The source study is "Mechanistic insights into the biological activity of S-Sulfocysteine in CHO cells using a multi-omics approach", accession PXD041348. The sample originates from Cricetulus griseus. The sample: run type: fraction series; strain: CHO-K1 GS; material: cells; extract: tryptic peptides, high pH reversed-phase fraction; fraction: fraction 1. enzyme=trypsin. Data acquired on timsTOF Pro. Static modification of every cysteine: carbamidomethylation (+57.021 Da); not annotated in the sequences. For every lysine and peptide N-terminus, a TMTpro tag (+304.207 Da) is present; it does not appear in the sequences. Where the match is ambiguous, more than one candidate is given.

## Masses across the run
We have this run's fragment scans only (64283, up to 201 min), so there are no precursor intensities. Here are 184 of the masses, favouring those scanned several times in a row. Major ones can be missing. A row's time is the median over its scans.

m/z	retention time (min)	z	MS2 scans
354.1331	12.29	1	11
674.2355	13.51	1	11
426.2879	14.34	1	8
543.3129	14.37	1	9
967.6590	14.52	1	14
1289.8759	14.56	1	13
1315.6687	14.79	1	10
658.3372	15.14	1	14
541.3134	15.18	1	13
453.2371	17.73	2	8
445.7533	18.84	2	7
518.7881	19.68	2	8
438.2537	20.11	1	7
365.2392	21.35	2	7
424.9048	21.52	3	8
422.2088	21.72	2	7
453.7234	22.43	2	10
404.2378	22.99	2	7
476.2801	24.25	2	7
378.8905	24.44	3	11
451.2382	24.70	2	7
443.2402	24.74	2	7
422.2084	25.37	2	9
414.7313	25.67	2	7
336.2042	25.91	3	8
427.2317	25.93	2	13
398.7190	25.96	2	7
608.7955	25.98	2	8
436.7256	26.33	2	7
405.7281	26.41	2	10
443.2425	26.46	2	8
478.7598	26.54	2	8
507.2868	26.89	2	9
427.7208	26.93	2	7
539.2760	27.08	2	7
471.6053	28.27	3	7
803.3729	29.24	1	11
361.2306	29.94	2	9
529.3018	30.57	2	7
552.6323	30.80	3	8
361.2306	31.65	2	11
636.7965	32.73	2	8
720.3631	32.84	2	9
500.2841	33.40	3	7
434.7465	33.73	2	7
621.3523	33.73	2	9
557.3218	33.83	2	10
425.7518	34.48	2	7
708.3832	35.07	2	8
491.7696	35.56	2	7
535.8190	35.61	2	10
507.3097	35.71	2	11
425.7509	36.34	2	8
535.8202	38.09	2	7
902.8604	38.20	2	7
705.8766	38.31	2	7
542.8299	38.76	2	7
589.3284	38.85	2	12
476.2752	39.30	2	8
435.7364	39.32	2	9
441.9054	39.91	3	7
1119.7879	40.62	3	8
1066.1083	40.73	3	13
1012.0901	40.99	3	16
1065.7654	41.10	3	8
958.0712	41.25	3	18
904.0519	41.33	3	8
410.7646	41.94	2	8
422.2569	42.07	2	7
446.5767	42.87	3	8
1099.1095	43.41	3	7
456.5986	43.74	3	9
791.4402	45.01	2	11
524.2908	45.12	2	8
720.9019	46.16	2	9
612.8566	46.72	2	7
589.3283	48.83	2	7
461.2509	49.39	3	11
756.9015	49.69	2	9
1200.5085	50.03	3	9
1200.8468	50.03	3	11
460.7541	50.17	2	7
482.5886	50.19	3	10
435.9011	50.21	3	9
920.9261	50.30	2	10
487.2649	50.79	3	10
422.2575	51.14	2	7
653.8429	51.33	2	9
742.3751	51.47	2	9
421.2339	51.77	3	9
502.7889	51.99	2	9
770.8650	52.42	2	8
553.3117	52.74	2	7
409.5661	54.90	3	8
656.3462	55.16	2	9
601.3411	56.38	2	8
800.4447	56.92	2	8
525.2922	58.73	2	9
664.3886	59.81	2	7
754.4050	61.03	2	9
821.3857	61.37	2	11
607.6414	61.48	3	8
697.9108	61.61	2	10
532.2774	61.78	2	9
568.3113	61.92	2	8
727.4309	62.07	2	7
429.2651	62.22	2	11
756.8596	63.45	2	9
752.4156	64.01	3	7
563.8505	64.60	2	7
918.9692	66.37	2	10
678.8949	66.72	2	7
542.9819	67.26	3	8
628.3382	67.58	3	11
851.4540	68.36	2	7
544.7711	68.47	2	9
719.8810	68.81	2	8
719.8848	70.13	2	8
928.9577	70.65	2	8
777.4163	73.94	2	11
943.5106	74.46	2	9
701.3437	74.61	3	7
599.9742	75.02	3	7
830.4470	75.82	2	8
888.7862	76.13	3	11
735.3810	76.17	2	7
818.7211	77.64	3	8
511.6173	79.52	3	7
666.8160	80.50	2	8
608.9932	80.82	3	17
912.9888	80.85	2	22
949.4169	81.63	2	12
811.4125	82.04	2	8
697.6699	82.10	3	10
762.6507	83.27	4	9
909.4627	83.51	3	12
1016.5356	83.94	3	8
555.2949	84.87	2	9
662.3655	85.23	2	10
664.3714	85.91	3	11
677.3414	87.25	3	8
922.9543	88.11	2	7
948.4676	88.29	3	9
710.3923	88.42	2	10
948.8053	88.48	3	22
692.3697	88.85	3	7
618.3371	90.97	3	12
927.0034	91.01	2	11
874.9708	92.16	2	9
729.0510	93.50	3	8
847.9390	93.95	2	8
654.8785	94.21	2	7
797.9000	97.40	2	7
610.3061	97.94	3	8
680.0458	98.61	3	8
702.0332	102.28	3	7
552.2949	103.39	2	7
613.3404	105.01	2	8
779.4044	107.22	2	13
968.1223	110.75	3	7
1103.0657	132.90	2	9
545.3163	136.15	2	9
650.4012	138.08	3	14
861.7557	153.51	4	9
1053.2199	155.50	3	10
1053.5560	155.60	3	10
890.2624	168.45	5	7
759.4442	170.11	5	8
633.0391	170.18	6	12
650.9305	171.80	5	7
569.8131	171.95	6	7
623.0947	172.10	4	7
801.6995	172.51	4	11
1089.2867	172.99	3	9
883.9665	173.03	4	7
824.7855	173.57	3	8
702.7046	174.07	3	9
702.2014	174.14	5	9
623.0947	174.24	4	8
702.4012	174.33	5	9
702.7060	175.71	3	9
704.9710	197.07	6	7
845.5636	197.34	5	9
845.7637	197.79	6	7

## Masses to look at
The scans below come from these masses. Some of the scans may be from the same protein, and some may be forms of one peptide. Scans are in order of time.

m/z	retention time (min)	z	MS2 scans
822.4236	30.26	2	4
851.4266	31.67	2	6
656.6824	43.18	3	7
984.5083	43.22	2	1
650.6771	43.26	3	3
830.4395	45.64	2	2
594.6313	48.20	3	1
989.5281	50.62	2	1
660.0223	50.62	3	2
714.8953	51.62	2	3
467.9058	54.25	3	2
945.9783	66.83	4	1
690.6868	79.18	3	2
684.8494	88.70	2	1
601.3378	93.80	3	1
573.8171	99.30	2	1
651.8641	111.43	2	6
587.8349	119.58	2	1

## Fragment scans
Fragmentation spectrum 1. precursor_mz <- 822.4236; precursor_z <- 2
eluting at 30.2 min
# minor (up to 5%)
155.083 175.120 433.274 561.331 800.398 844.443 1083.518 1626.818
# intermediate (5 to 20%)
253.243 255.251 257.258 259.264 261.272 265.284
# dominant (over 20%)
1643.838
Annotated peaks: {"y1 +R": 175.120, "y8": 800.398, "y11 +PGE": 1083.518, "b1 +Q": 433.274, "b2 +Q": 561.331, "b5 +PGE": 844.443, "precursor": 1643.838}
Assignment: QQPGEPGGQTGQR (0.90)
Protein: Trans-Golgi network integral membrane protein 2 (Tgoln2, A0A9J7GGY1)

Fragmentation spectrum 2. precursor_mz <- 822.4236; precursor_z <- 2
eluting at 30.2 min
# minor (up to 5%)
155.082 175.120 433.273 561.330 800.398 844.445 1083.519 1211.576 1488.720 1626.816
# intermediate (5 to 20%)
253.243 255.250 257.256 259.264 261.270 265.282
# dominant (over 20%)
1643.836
The same precursor as scan 1 and at about the same time. The peaks in common include scan 1's b1, b2, b5, y1, y8 and y11.
Annotated peaks: {"y1 +R": 175.120, "y8": 800.398, "y11 +PGE": 1083.519, "y12 +Q": 1211.576, "b1 +Q": 433.273, "b2 +Q": 561.330, "b5 +PGE": 844.445, "precursor": 1643.836}
Assignment: QQPGEPGGQTGQR (0.90)
Protein: Trans-Golgi network integral membrane protein 2 (Tgoln2, A0A9J7GGY1)

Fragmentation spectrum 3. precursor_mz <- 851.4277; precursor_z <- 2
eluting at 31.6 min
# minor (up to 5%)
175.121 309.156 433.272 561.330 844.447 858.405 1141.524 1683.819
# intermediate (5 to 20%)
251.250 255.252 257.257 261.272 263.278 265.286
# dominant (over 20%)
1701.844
Annotated peaks: {"y1 +R": 175.121, "y8": 858.405, "y11 +PGE": 1141.524, "b1 +Q": 433.272, "b2 +Q": 561.330, "b5 +PGE": 844.447, "precursor": 1701.844}
Assignment: QQPGEPGGQTDQR (0.90)
Protein: Trans-Golgi network integral membrane protein 2 (Tgoln2, A0A9J7GGY1)

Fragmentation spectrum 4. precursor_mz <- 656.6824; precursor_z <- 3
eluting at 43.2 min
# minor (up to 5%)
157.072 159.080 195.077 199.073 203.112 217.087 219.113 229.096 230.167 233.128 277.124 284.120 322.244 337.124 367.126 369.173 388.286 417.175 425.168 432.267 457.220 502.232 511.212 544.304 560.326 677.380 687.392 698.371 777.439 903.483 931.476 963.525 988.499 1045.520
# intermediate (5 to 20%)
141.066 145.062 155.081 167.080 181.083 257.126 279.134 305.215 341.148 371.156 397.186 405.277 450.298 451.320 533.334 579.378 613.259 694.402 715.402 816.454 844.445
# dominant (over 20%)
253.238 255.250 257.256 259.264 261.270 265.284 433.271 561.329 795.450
Annotated peaks: {"y1 +K": 451.320, "y2 +Q": 579.378, "y3 +D": 694.402, "y4 +T": 795.450, "b1 +Q": 433.271, "b2 +Q": 561.329, "b4 +PG": 715.402, "b5 +E": 844.445, "b6 +S": 931.476, "b7 +G": 988.499, "b8 +G": 1045.520, "y3-NH3": 677.380, "y4-H2O": 777.439, "b2-NH3": 544.304, "b4-NH3": 698.371, "a1": 405.277, "a2": 533.334, "a5": 816.454, "a6": 903.483, "int PGES": 371.156, "intact tag": 305.215}
Assignment: QQPGESGGQTDQK (0.99)
Protein: Trans-Golgi network integral membrane protein 2 (Tgoln2, A0A9J7GGY1)

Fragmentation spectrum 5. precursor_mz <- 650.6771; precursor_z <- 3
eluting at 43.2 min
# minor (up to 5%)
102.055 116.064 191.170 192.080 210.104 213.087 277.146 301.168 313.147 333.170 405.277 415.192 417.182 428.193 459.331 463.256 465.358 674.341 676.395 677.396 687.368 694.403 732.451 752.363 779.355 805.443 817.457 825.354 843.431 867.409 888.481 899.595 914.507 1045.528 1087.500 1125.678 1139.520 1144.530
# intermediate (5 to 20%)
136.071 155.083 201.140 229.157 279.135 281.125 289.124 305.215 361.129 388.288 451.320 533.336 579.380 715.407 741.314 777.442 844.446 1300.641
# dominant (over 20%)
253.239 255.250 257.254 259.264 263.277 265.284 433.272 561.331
Against scan 4, the neutral mass is about 18.02 Da lighter. Recurring here: that scan's b1, b2, b4, b5, b8, y1, y2 and y3. Shifted by that mass: scan 4's y4 to 777.442.
Annotated peaks: {"y1 +K": 451.320, "y2 +Q": 579.380, "y3 +D": 694.403, "y4 +T[Dehydrated]": 777.442, "b1 +Q": 433.272, "b2 +Q": 561.331, "b4 +PG": 715.407, "b5 +E": 844.446, "b8 +SGG": 1045.528, "y3-H2O": 676.395, "y5-NH3": 888.481, "a1": 405.277, "a2": 533.336, "immonium E": 102.055, "intact tag": 305.215}
Assignment: QQPGESGGQT[Dehydrated]DQK (0.85) or QQPGESGGQTD[Dehydrated]QK (0.05)
The site of the modification is ambiguous.
Protein: Trans-Golgi network integral membrane protein 2 (Tgoln2, A0A9J7GGY1)

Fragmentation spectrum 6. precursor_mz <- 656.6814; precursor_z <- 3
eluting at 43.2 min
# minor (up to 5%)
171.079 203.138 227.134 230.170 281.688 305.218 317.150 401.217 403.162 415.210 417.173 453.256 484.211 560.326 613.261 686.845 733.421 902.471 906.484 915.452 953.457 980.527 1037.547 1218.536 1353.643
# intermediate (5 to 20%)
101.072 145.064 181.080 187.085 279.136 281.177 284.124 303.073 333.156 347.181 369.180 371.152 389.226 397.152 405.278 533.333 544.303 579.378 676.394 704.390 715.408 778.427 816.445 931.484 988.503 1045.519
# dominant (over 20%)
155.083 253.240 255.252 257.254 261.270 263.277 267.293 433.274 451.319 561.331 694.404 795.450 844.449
The same precursor as scan 4 and at about the same time. Recurring here: scan 4's b5, b6, b7, b8, y1, y2, y3 and y4.
Annotated peaks: {"y1 +K": 451.319, "y2 +Q": 579.378, "y3 +D": 694.404, "y4 +T": 795.450, "y6 +GQ": 980.527, "y7 +G": 1037.547, "b1 +Q": 433.274, "b2 +Q": 561.331, "b4 +PG": 715.408, "b5 +E": 844.449, "b6 +S": 931.484, "b7 +G": 988.503, "b8 +G": 1045.519, "y3-H2O": 676.394, "y4-NH3": 778.427, "y4-H2O++": 389.226, "y5-NH3": 906.484, "y5-H2O++": 453.256, "b2-NH3": 544.303, "a1": 405.278, "a2": 533.333, "int PGE": 284.124, "immonium Q": 101.072}
Assignment: QQPGESGGQTDQK (0.99)
Protein: Trans-Golgi network integral membrane protein 2 (Tgoln2, A0A9J7GGY1)

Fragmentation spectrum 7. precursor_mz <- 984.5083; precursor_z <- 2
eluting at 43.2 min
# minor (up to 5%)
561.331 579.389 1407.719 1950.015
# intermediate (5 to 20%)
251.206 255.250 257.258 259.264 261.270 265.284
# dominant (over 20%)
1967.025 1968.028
Annotated peaks: {"y2 +QK": 579.389, "y11": 1407.719, "b2 +QQ": 561.331, "precursor": 1968.028}
Assignment: QQPGESGGQTDQK (0.60) or something unlisted (0.40)
Protein: Trans-Golgi network integral membrane protein 2 (Tgoln2, A0A9J7GGY1), if the peptide is right

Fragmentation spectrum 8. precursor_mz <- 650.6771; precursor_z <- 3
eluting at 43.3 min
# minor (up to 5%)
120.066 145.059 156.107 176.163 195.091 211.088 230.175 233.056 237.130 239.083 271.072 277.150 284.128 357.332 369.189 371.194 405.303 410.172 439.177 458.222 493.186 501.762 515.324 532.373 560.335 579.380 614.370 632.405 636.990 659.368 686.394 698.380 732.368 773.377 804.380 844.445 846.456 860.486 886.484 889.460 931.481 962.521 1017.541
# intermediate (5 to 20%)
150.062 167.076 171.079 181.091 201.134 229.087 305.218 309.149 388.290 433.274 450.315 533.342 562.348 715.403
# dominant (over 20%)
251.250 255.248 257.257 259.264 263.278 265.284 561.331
Annotated peaks: {"y2 +QK": 579.380, "y6": 962.521, "b1 +Q": 433.274, "b2 +Q": 561.331, "b4 +PG": 715.403, "b5 +E": 844.445, "b6 +S": 931.481, "y2-NH3": 562.348, "y3-NH3": 659.368, "y7-NH3++": 501.762, "b4-NH3": 698.380, "a2": 533.342}
Assignment: QQPGESGGQTD[Dehydrated]QK (0.30) or QQPGESGGQT[Dehydrated]DQK (0.10) or something unlisted (0.60)
The site of the modification is ambiguous.
Protein: Trans-Golgi network integral membrane protein 2 (Tgoln2, A0A9J7GGY1), if the peptide is right

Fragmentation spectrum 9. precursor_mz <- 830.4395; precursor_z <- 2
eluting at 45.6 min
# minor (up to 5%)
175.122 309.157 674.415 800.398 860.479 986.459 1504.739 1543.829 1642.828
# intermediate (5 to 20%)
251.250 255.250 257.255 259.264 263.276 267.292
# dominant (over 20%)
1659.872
Annotated peaks: {"y1 +R": 175.122, "y8": 800.398, "y10 +GE": 986.459, "b3 +QQL": 674.415, "b5 +GE": 860.479, "precursor": 1659.872}
Assignment: QQLGEPGGQTGQR (0.90)
Protein: Trans-Golgi network integral membrane protein 2 (Tgoln2, A0A9J7GGY1)

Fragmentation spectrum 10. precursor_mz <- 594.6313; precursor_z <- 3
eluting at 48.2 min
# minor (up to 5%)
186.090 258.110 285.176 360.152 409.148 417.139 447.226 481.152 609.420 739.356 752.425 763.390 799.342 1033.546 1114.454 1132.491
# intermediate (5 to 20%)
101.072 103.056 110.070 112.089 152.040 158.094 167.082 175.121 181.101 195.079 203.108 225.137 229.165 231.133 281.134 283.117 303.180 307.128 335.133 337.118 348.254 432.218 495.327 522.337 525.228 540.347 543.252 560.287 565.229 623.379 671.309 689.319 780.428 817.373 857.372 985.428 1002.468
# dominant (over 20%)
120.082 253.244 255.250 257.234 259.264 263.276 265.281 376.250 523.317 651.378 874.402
Annotated peaks: {"y1 +R": 175.121, "y2 +Q": 303.180, "y3 +E": 432.218, "y4 +Q": 560.287, "y5 +E": 689.319, "y6 +Q": 817.373, "y7 +G": 874.402, "y8 +Q": 1002.468, "b1 +A": 376.250, "b2 +F": 523.317, "b3 +Q": 651.378, "b4 +E": 780.428, "y1-NH3": 158.094, "y4-NH3": 543.252, "y5-H2O": 671.309, "y7-NH3": 857.372, "y8-NH3": 985.428, "y9-NH3": 1114.454, "b4-NH3": 763.390, "a1": 348.254, "a2": 495.327, "a3": 623.379, "a4": 752.425, "immonium Q": 101.072, "immonium F": 120.082}
Assignment: AFQEQGQEQEQR (0.99)
Protein: protein-serine/threonine phosphatase (Ssh3, A0A9J7GX39)

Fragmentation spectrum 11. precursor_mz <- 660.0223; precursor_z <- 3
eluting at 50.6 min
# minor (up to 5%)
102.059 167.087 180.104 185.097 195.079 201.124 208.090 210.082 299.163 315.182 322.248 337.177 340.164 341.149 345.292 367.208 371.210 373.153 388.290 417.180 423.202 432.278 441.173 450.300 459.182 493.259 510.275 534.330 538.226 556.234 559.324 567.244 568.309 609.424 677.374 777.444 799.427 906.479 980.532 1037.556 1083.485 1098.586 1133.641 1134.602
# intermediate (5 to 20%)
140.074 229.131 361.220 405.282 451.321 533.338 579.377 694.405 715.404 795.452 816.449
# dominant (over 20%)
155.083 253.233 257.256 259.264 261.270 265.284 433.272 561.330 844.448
Annotated peaks: {"y1 +K": 451.321, "y2 +Q": 579.377, "y3 +D": 694.405, "y4 +T": 795.452, "y6 +GQ": 980.532, "y7 +G": 1037.556, "y8 +P": 1134.602, "b1 +Q": 433.272, "b2 +Q": 561.330, "b4 +PG": 715.404, "b5 +E": 844.448, "y3-NH3": 677.374, "y4-H2O": 777.444, "y5-NH3": 906.479, "y7-H2O++": 510.275, "a1": 405.282, "a2": 533.338, "a5": 816.449, "int PGGQ": 340.164, "int PGGQTD": 556.234}
Assignment: QQPGEPGGQTDQK (0.99)
Protein: Trans-Golgi network integral membrane protein 2 (Tgoln2, A0A9J7GGY1)

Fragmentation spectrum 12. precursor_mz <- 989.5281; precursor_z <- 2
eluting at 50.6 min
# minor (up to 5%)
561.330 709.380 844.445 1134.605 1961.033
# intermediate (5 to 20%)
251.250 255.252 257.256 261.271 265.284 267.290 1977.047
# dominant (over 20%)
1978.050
Same neutral mass as scan 11, in a different charge state and at about the same time. Shared peaks include scan 11's b2, b5 and y8.
Annotated peaks: {"y8": 1134.605, "b2 +QQ": 561.330, "b5 +PGE": 844.445, "precursor": 1978.050}
Assignment: QQPGEPGGQTDQK (0.60) or something unlisted (0.40)
Protein: Trans-Golgi network integral membrane protein 2 (Tgoln2, A0A9J7GGY1), if the peptide is right

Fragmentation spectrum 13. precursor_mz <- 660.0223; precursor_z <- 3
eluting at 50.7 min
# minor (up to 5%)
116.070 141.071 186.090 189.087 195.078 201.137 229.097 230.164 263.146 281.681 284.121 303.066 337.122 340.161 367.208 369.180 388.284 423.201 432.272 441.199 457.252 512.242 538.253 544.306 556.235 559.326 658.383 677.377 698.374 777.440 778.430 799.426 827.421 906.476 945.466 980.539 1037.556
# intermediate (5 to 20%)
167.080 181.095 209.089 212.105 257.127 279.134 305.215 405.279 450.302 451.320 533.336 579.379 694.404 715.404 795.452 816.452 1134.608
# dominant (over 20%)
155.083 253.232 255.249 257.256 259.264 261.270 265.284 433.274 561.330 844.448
Same precursor as scan 11 and at about the same time. Recurring here: scan 11's b5, y1, y2, y3, y4, y6, y7 and y8.
Annotated peaks: {"y1 +K": 451.320, "y2 +Q": 579.379, "y3 +D": 694.404, "y4 +T": 795.452, "y6 +GQ": 980.539, "y7 +G": 1037.556, "y8 +P": 1134.608, "b1 +Q": 433.274, "b2 +Q": 561.330, "b3 +P": 658.383, "b4 +G": 715.404, "b5 +E": 844.448, "y2-NH3++": 281.681, "y3-NH3": 677.377, "y4-H2O": 777.440, "y4-NH3": 778.430, "y5-NH3": 906.476, "b2-NH3": 544.306, "b4-NH3": 698.374, "b5-NH3": 827.421, "a1": 405.279, "a2": 533.336, "a5": 816.452, "int PGG": 212.105, "int PGGQ": 340.161, "int PGGQTD": 556.235, "intact tag": 305.215}
Assignment: QQPGEPGGQTDQK (0.99)
Protein: Trans-Golgi network integral membrane protein 2 (Tgoln2, A0A9J7GGY1)

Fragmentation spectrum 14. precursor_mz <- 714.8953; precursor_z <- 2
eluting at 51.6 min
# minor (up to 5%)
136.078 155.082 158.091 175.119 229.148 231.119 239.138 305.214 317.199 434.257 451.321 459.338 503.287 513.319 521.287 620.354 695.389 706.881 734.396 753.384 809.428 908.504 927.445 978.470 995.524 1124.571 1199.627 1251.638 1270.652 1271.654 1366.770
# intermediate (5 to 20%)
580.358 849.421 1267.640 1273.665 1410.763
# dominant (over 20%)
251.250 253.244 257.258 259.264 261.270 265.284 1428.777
Annotated peaks: {"y1 +K": 451.321, "y2 +E": 580.358, "y3 +D": 695.389, "y4 +N": 809.428, "y5 +V": 908.504, "y6 +S": 995.524, "b1 +E": 434.257, "b2 +S": 521.287, "b3 +V": 620.354, "b4 +N": 734.396, "b5 +D": 849.421, "b6 +E": 978.470, "b2-H2O": 503.287, "precursor": 1428.777, "intact tag": 305.214}
Assignment: ESVNDEK (0.90)
Protein: Trans-Golgi network integral membrane protein 2 (Tgoln2, A0A9J7GGY1)

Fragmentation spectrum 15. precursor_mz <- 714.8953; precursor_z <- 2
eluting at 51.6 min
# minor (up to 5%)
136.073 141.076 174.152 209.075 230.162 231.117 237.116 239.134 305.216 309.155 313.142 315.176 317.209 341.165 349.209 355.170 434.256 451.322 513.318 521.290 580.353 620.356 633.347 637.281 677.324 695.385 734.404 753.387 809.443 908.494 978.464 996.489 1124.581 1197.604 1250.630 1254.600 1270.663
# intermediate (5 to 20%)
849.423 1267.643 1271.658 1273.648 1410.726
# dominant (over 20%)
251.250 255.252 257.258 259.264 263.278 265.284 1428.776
Same precursor as scan 14 and at about the same time. Shared peaks include that scan's b4, b5, b6, y1, y2, y3, y4 and y5.
Annotated peaks: {"y1 +K": 451.322, "y2 +E": 580.353, "y3 +D": 695.385, "y4 +N": 809.443, "y5 +V": 908.494, "b1 +E": 434.256, "b2 +S": 521.290, "b3 +V": 620.356, "b4 +N": 734.404, "b5 +D": 849.423, "b6 +E": 978.464, "precursor": 1428.776, "intact tag": 305.216}
Assignment: ESVNDEK (0.90)
Protein: Trans-Golgi network integral membrane protein 2 (Tgoln2, A0A9J7GGY1)

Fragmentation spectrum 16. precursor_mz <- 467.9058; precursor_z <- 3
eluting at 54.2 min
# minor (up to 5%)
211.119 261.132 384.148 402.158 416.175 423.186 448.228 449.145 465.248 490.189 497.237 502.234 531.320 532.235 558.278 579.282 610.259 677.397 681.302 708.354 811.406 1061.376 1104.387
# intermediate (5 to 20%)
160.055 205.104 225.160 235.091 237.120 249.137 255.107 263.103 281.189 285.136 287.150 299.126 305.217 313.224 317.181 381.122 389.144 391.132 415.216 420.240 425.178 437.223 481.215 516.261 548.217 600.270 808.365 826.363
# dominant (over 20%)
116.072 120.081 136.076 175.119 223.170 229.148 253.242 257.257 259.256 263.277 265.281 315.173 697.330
Annotated peaks: {"y1 +R": 175.119, "y3 +FD": 437.223, "y4 +Y": 600.270, "y5 +P": 697.330, "y6 +E": 826.363, "b1 +D": 420.240, "y6-H2O": 808.365, "a3": 677.397, "immonium F": 120.081, "immonium Y": 136.076}
Assignment: DREPYFDR (0.98)
Protein: YLP motif-containing protein 1 (Ylpm1, A0A8C2M6C3)

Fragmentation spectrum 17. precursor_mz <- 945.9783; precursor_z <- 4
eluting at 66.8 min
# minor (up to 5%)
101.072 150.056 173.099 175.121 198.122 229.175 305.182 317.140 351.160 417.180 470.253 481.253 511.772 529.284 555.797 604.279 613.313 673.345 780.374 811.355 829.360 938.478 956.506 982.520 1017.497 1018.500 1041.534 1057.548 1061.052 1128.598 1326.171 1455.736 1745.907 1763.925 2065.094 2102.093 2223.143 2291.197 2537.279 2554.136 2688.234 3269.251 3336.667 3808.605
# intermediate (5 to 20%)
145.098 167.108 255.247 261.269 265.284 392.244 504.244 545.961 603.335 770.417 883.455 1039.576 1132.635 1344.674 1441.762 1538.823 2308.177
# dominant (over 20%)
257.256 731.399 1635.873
Annotated peaks: {"y1 +R": 175.121, "y7": 1132.635, "y10 +PPD": 1441.762, "y10+++": 481.253, "y11 +P": 1538.823, "y12 +P": 1635.873, "y12+++": 545.961, "y13 +Q": 1763.925, "y17++": 1061.052, "y26+++": 1017.497, "b1 +S": 392.244, "b3 +PN": 603.335, "b4 +Q": 731.399, "b6 +PQ": 956.506, "b7 +T": 1057.548, "b8 +A": 1128.598, "b10 +DT": 1344.674, "y13-H2O": 1745.907, "y19-H2O": 2291.197, "int PPPPD": 504.244, "immonium Q": 101.072}
Assignment: SPNQPQTADTQSTGTAQQPPPPDPKPDESR (0.90)
Protein: Trans-Golgi network integral membrane protein 2 (Tgoln2, A0A9J7GGY1)

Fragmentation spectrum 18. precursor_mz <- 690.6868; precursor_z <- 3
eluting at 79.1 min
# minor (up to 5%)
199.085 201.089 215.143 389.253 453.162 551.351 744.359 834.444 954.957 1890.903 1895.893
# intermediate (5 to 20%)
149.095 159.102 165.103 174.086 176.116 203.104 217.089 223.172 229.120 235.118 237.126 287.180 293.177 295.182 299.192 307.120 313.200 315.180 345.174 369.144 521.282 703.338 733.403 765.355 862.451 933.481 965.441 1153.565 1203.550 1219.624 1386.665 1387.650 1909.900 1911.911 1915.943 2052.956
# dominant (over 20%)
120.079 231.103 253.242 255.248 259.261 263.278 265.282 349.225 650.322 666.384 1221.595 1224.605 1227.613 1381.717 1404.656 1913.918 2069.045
Annotated peaks: {"y3 +TLR": 389.253, "y12": 1404.656, "b2 +VF": 551.351, "b3 +D": 666.384, "b8": 1153.565, "b14": 1895.893, "y10-NH3": 1203.550, "y12-H2O": 1386.665, "y12-NH3": 1387.650, "immonium F": 120.079}
Assignment: VFDPSSSENREETLR (0.90)
Protein: Trans-Golgi network integral membrane protein 2 (Tgoln2, A0A9J7GGY1)

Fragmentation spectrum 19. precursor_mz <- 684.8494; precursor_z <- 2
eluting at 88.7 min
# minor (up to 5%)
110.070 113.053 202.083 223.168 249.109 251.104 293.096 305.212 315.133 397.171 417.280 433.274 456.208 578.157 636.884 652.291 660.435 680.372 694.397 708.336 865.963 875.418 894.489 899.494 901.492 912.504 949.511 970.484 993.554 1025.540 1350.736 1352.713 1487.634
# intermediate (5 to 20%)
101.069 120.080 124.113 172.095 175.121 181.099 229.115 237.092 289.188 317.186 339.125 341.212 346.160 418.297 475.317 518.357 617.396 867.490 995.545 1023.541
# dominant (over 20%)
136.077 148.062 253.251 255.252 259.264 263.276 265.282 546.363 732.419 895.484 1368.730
Annotated peaks: {"y1 +E": 148.062, "y2 +T": 249.109, "y3 +P": 346.160, "b1 +I": 418.297, "b2 +G": 475.317, "b3 +A": 546.363, "b4 +A": 617.396, "b5 +D": 732.419, "b6 +Y": 895.484, "b7 +Q": 1023.541, "y4-H2O": 456.208, "a3": 518.357, "a6": 867.490, "a7": 995.545, "immonium Y": 136.077, "intact tag": 305.212}
Assignment: IGAADYQPTE (0.99)
Protein: Guanine nucleotide-binding protein G(o) subunit alpha (H671_3g8733, A0A061IFQ9)

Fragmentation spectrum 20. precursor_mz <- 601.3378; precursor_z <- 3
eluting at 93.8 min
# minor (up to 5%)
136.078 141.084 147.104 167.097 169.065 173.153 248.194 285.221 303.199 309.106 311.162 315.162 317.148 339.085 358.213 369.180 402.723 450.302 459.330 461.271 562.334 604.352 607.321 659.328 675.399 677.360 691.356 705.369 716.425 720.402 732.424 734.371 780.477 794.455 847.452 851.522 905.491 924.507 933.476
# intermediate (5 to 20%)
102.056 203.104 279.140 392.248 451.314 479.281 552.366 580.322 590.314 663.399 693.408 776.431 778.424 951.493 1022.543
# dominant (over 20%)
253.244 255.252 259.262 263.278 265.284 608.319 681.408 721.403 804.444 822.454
Annotated peaks: {"y1 +K": 451.314, "y2 +T": 552.366, "y3 +E": 681.408, "y4 +V": 780.477, "y5 +A": 851.522, "b1 +S": 392.248, "b2 +S": 479.281, "b3 +E": 608.319, "b4 +L": 721.403, "b5 +T": 822.454, "b6 +E": 951.493, "b7 +A": 1022.543, "y3-H2O": 663.399, "b2-H2O": 461.271, "b3-H2O": 590.314, "b5-H2O": 804.444, "b6-H2O": 933.476, "a3": 580.322, "a4": 693.408, "a5": 794.455, "immonium E": 102.056}
Assignment: SSELTEAVETK (0.99)
Protein: Trans-Golgi network integral membrane protein 2 (Tgoln2, A0A9J7GGY1)

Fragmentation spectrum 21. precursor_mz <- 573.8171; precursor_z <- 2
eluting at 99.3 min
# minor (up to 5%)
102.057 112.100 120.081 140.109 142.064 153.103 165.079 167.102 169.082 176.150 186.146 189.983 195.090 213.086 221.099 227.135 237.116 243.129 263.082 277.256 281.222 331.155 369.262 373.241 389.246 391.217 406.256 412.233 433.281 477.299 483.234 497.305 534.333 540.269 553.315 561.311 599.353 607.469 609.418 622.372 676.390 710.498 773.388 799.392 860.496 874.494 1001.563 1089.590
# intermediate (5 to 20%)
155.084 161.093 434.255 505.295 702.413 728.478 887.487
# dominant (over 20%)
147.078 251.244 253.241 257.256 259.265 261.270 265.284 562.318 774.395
Annotated peaks: {"y1 +Q": 147.078, "y3 +LL": 373.241, "b1 +E": 434.255, "b2 +A": 505.295, "b3 +G": 562.318, "b5 +PD": 774.395, "b6 +L": 887.487, "a1": 406.256, "a2": 477.299}
Assignment: EAGPDLLQ (0.95)
Protein: Heterogeneous nuclear ribonucleoprotein Q (H671_4g13231, A0A061I130)

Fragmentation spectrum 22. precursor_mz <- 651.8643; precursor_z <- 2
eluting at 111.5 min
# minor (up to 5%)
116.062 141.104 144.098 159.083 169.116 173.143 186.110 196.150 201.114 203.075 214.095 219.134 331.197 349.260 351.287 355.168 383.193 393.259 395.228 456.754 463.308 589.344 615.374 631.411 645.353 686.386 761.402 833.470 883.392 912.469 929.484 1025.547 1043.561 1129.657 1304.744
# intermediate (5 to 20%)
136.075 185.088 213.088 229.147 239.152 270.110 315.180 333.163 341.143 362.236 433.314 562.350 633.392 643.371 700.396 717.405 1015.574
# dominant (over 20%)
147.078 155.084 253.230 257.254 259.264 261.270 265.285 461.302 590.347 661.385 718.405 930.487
Compared with scan 21, this peptide measures about 156.09 Da heavier. Shared peaks include scan 21's y1. Moved by the same mass: that scan's b1 to 590.347 (b3 here), b2 to 661.385 (b4 here), b3 to 718.405 (b5 here), b5 to 930.487 (b7 here), b6 to 1043.561 (b8 here).
Annotated peaks: {"y1 +Q": 147.078, "b1 +G": 362.236, "b2 +V": 461.302, "b3 +E": 590.347, "b4 +A": 661.385, "b5 +G": 718.405, "b7 +PD": 930.487, "b8 +L": 1043.561, "b4-H2O": 643.371, "b5-H2O": 700.396, "b7-H2O": 912.469, "a2": 433.314, "a3": 562.350, "a4": 633.392, "a8": 1015.574, "int GPD": 270.110, "int AGPD": 341.143, "int GPDL": 383.193}
Assignment: GVEAGPDLLQ (0.99)
Protein: Heterogeneous nuclear ribonucleoprotein Q (H671_4g13231, A0A061I130)

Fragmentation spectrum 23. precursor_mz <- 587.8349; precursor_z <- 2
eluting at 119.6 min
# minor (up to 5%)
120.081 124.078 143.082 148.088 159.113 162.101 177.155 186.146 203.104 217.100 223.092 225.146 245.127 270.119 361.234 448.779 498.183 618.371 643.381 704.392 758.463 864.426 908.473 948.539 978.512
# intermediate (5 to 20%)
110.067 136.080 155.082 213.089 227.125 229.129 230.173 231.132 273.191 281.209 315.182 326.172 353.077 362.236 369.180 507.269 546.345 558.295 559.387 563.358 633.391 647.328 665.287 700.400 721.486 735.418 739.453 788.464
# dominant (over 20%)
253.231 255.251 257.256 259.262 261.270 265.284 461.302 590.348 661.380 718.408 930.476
Against scan 22, this peptide measures about 128.06 Da lighter. Recurring here: scan 22's b1, b2, b3, b4, b5 and b7.
Annotated peaks: {"b1 +G": 362.236, "b2 +V": 461.302, "b3 +E": 590.348, "b4 +A": 661.380, "b5 +G": 718.408, "b7 +PD": 930.476, "b4-H2O": 643.381, "b5-H2O": 700.400, "a4": 633.391, "int PDL": 326.172}
Assignment: GVEAGPDLL (0.95)
Protein: Heterogeneous nuclear ribonucleoprotein Q (H671_4g13231, A0A061I130)

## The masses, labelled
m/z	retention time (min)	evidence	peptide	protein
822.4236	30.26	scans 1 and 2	QQPGEPGGQTGQR	Tgoln2
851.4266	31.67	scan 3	QQPGEPGGQTDQR	Tgoln2
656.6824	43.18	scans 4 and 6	QQPGESGGQTDQK	Tgoln2
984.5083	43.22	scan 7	QQPGESGGQTDQK (uncertain)	Tgoln2, if the peptide is right
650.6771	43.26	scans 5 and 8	QQPGESGGQT[Dehydrated]DQK (site uncertain)	Tgoln2
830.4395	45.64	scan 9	QQLGEPGGQTGQR	Tgoln2
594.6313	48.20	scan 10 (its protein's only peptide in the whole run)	AFQEQGQEQEQR	Ssh3 (rests on one peptide)
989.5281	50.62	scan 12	QQPGEPGGQTDQK (uncertain)	Tgoln2, if the peptide is right
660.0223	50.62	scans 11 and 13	QQPGEPGGQTDQK	Tgoln2
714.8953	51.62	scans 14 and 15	ESVNDEK	Tgoln2
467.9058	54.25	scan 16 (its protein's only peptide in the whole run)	DREPYFDR	Ylpm1 (rests on one peptide)
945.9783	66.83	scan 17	SPNQPQTADTQSTGTAQQPPPPDPKPDESR	Tgoln2
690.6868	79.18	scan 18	VFDPSSSENREETLR	Tgoln2
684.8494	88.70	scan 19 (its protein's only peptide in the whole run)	IGAADYQPTE	Guanine nucleotide-binding protein G(o) subunit alpha (A0A061IFQ9) (rests on one peptide)
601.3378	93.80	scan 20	SSELTEAVETK	Tgoln2
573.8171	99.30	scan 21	EAGPDLLQ	Heterogeneous nuclear ribonucleoprotein Q (A0A061I130)
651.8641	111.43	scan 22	GVEAGPDLLQ	Heterogeneous nuclear ribonucleoprotein Q (A0A061I130)
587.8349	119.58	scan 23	GVEAGPDLL	Heterogeneous nuclear ribonucleoprotein Q (A0A061I130)

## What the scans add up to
- Scans 1, 2, 3, 4, 5, 6, 9, 11, 13, 14, 15, 17, 18 and 20: 9 peptides of Trans-Golgi network integral membrane protein 2 (Tgoln2, A0A9J7GGY1). These scans cover residues 213-225, 278-316, 330-342, 403-432, 501-511 and 533-554 of its 624 residues. Scans 7, 8 and 12 may belong here too.
- Scans 21, 22 and 23: 3 peptides of Heterogeneous nuclear ribonucleoprotein Q (H671_4g13231, A0A061I130). These scans cover residues 559-568 of its 568 residues.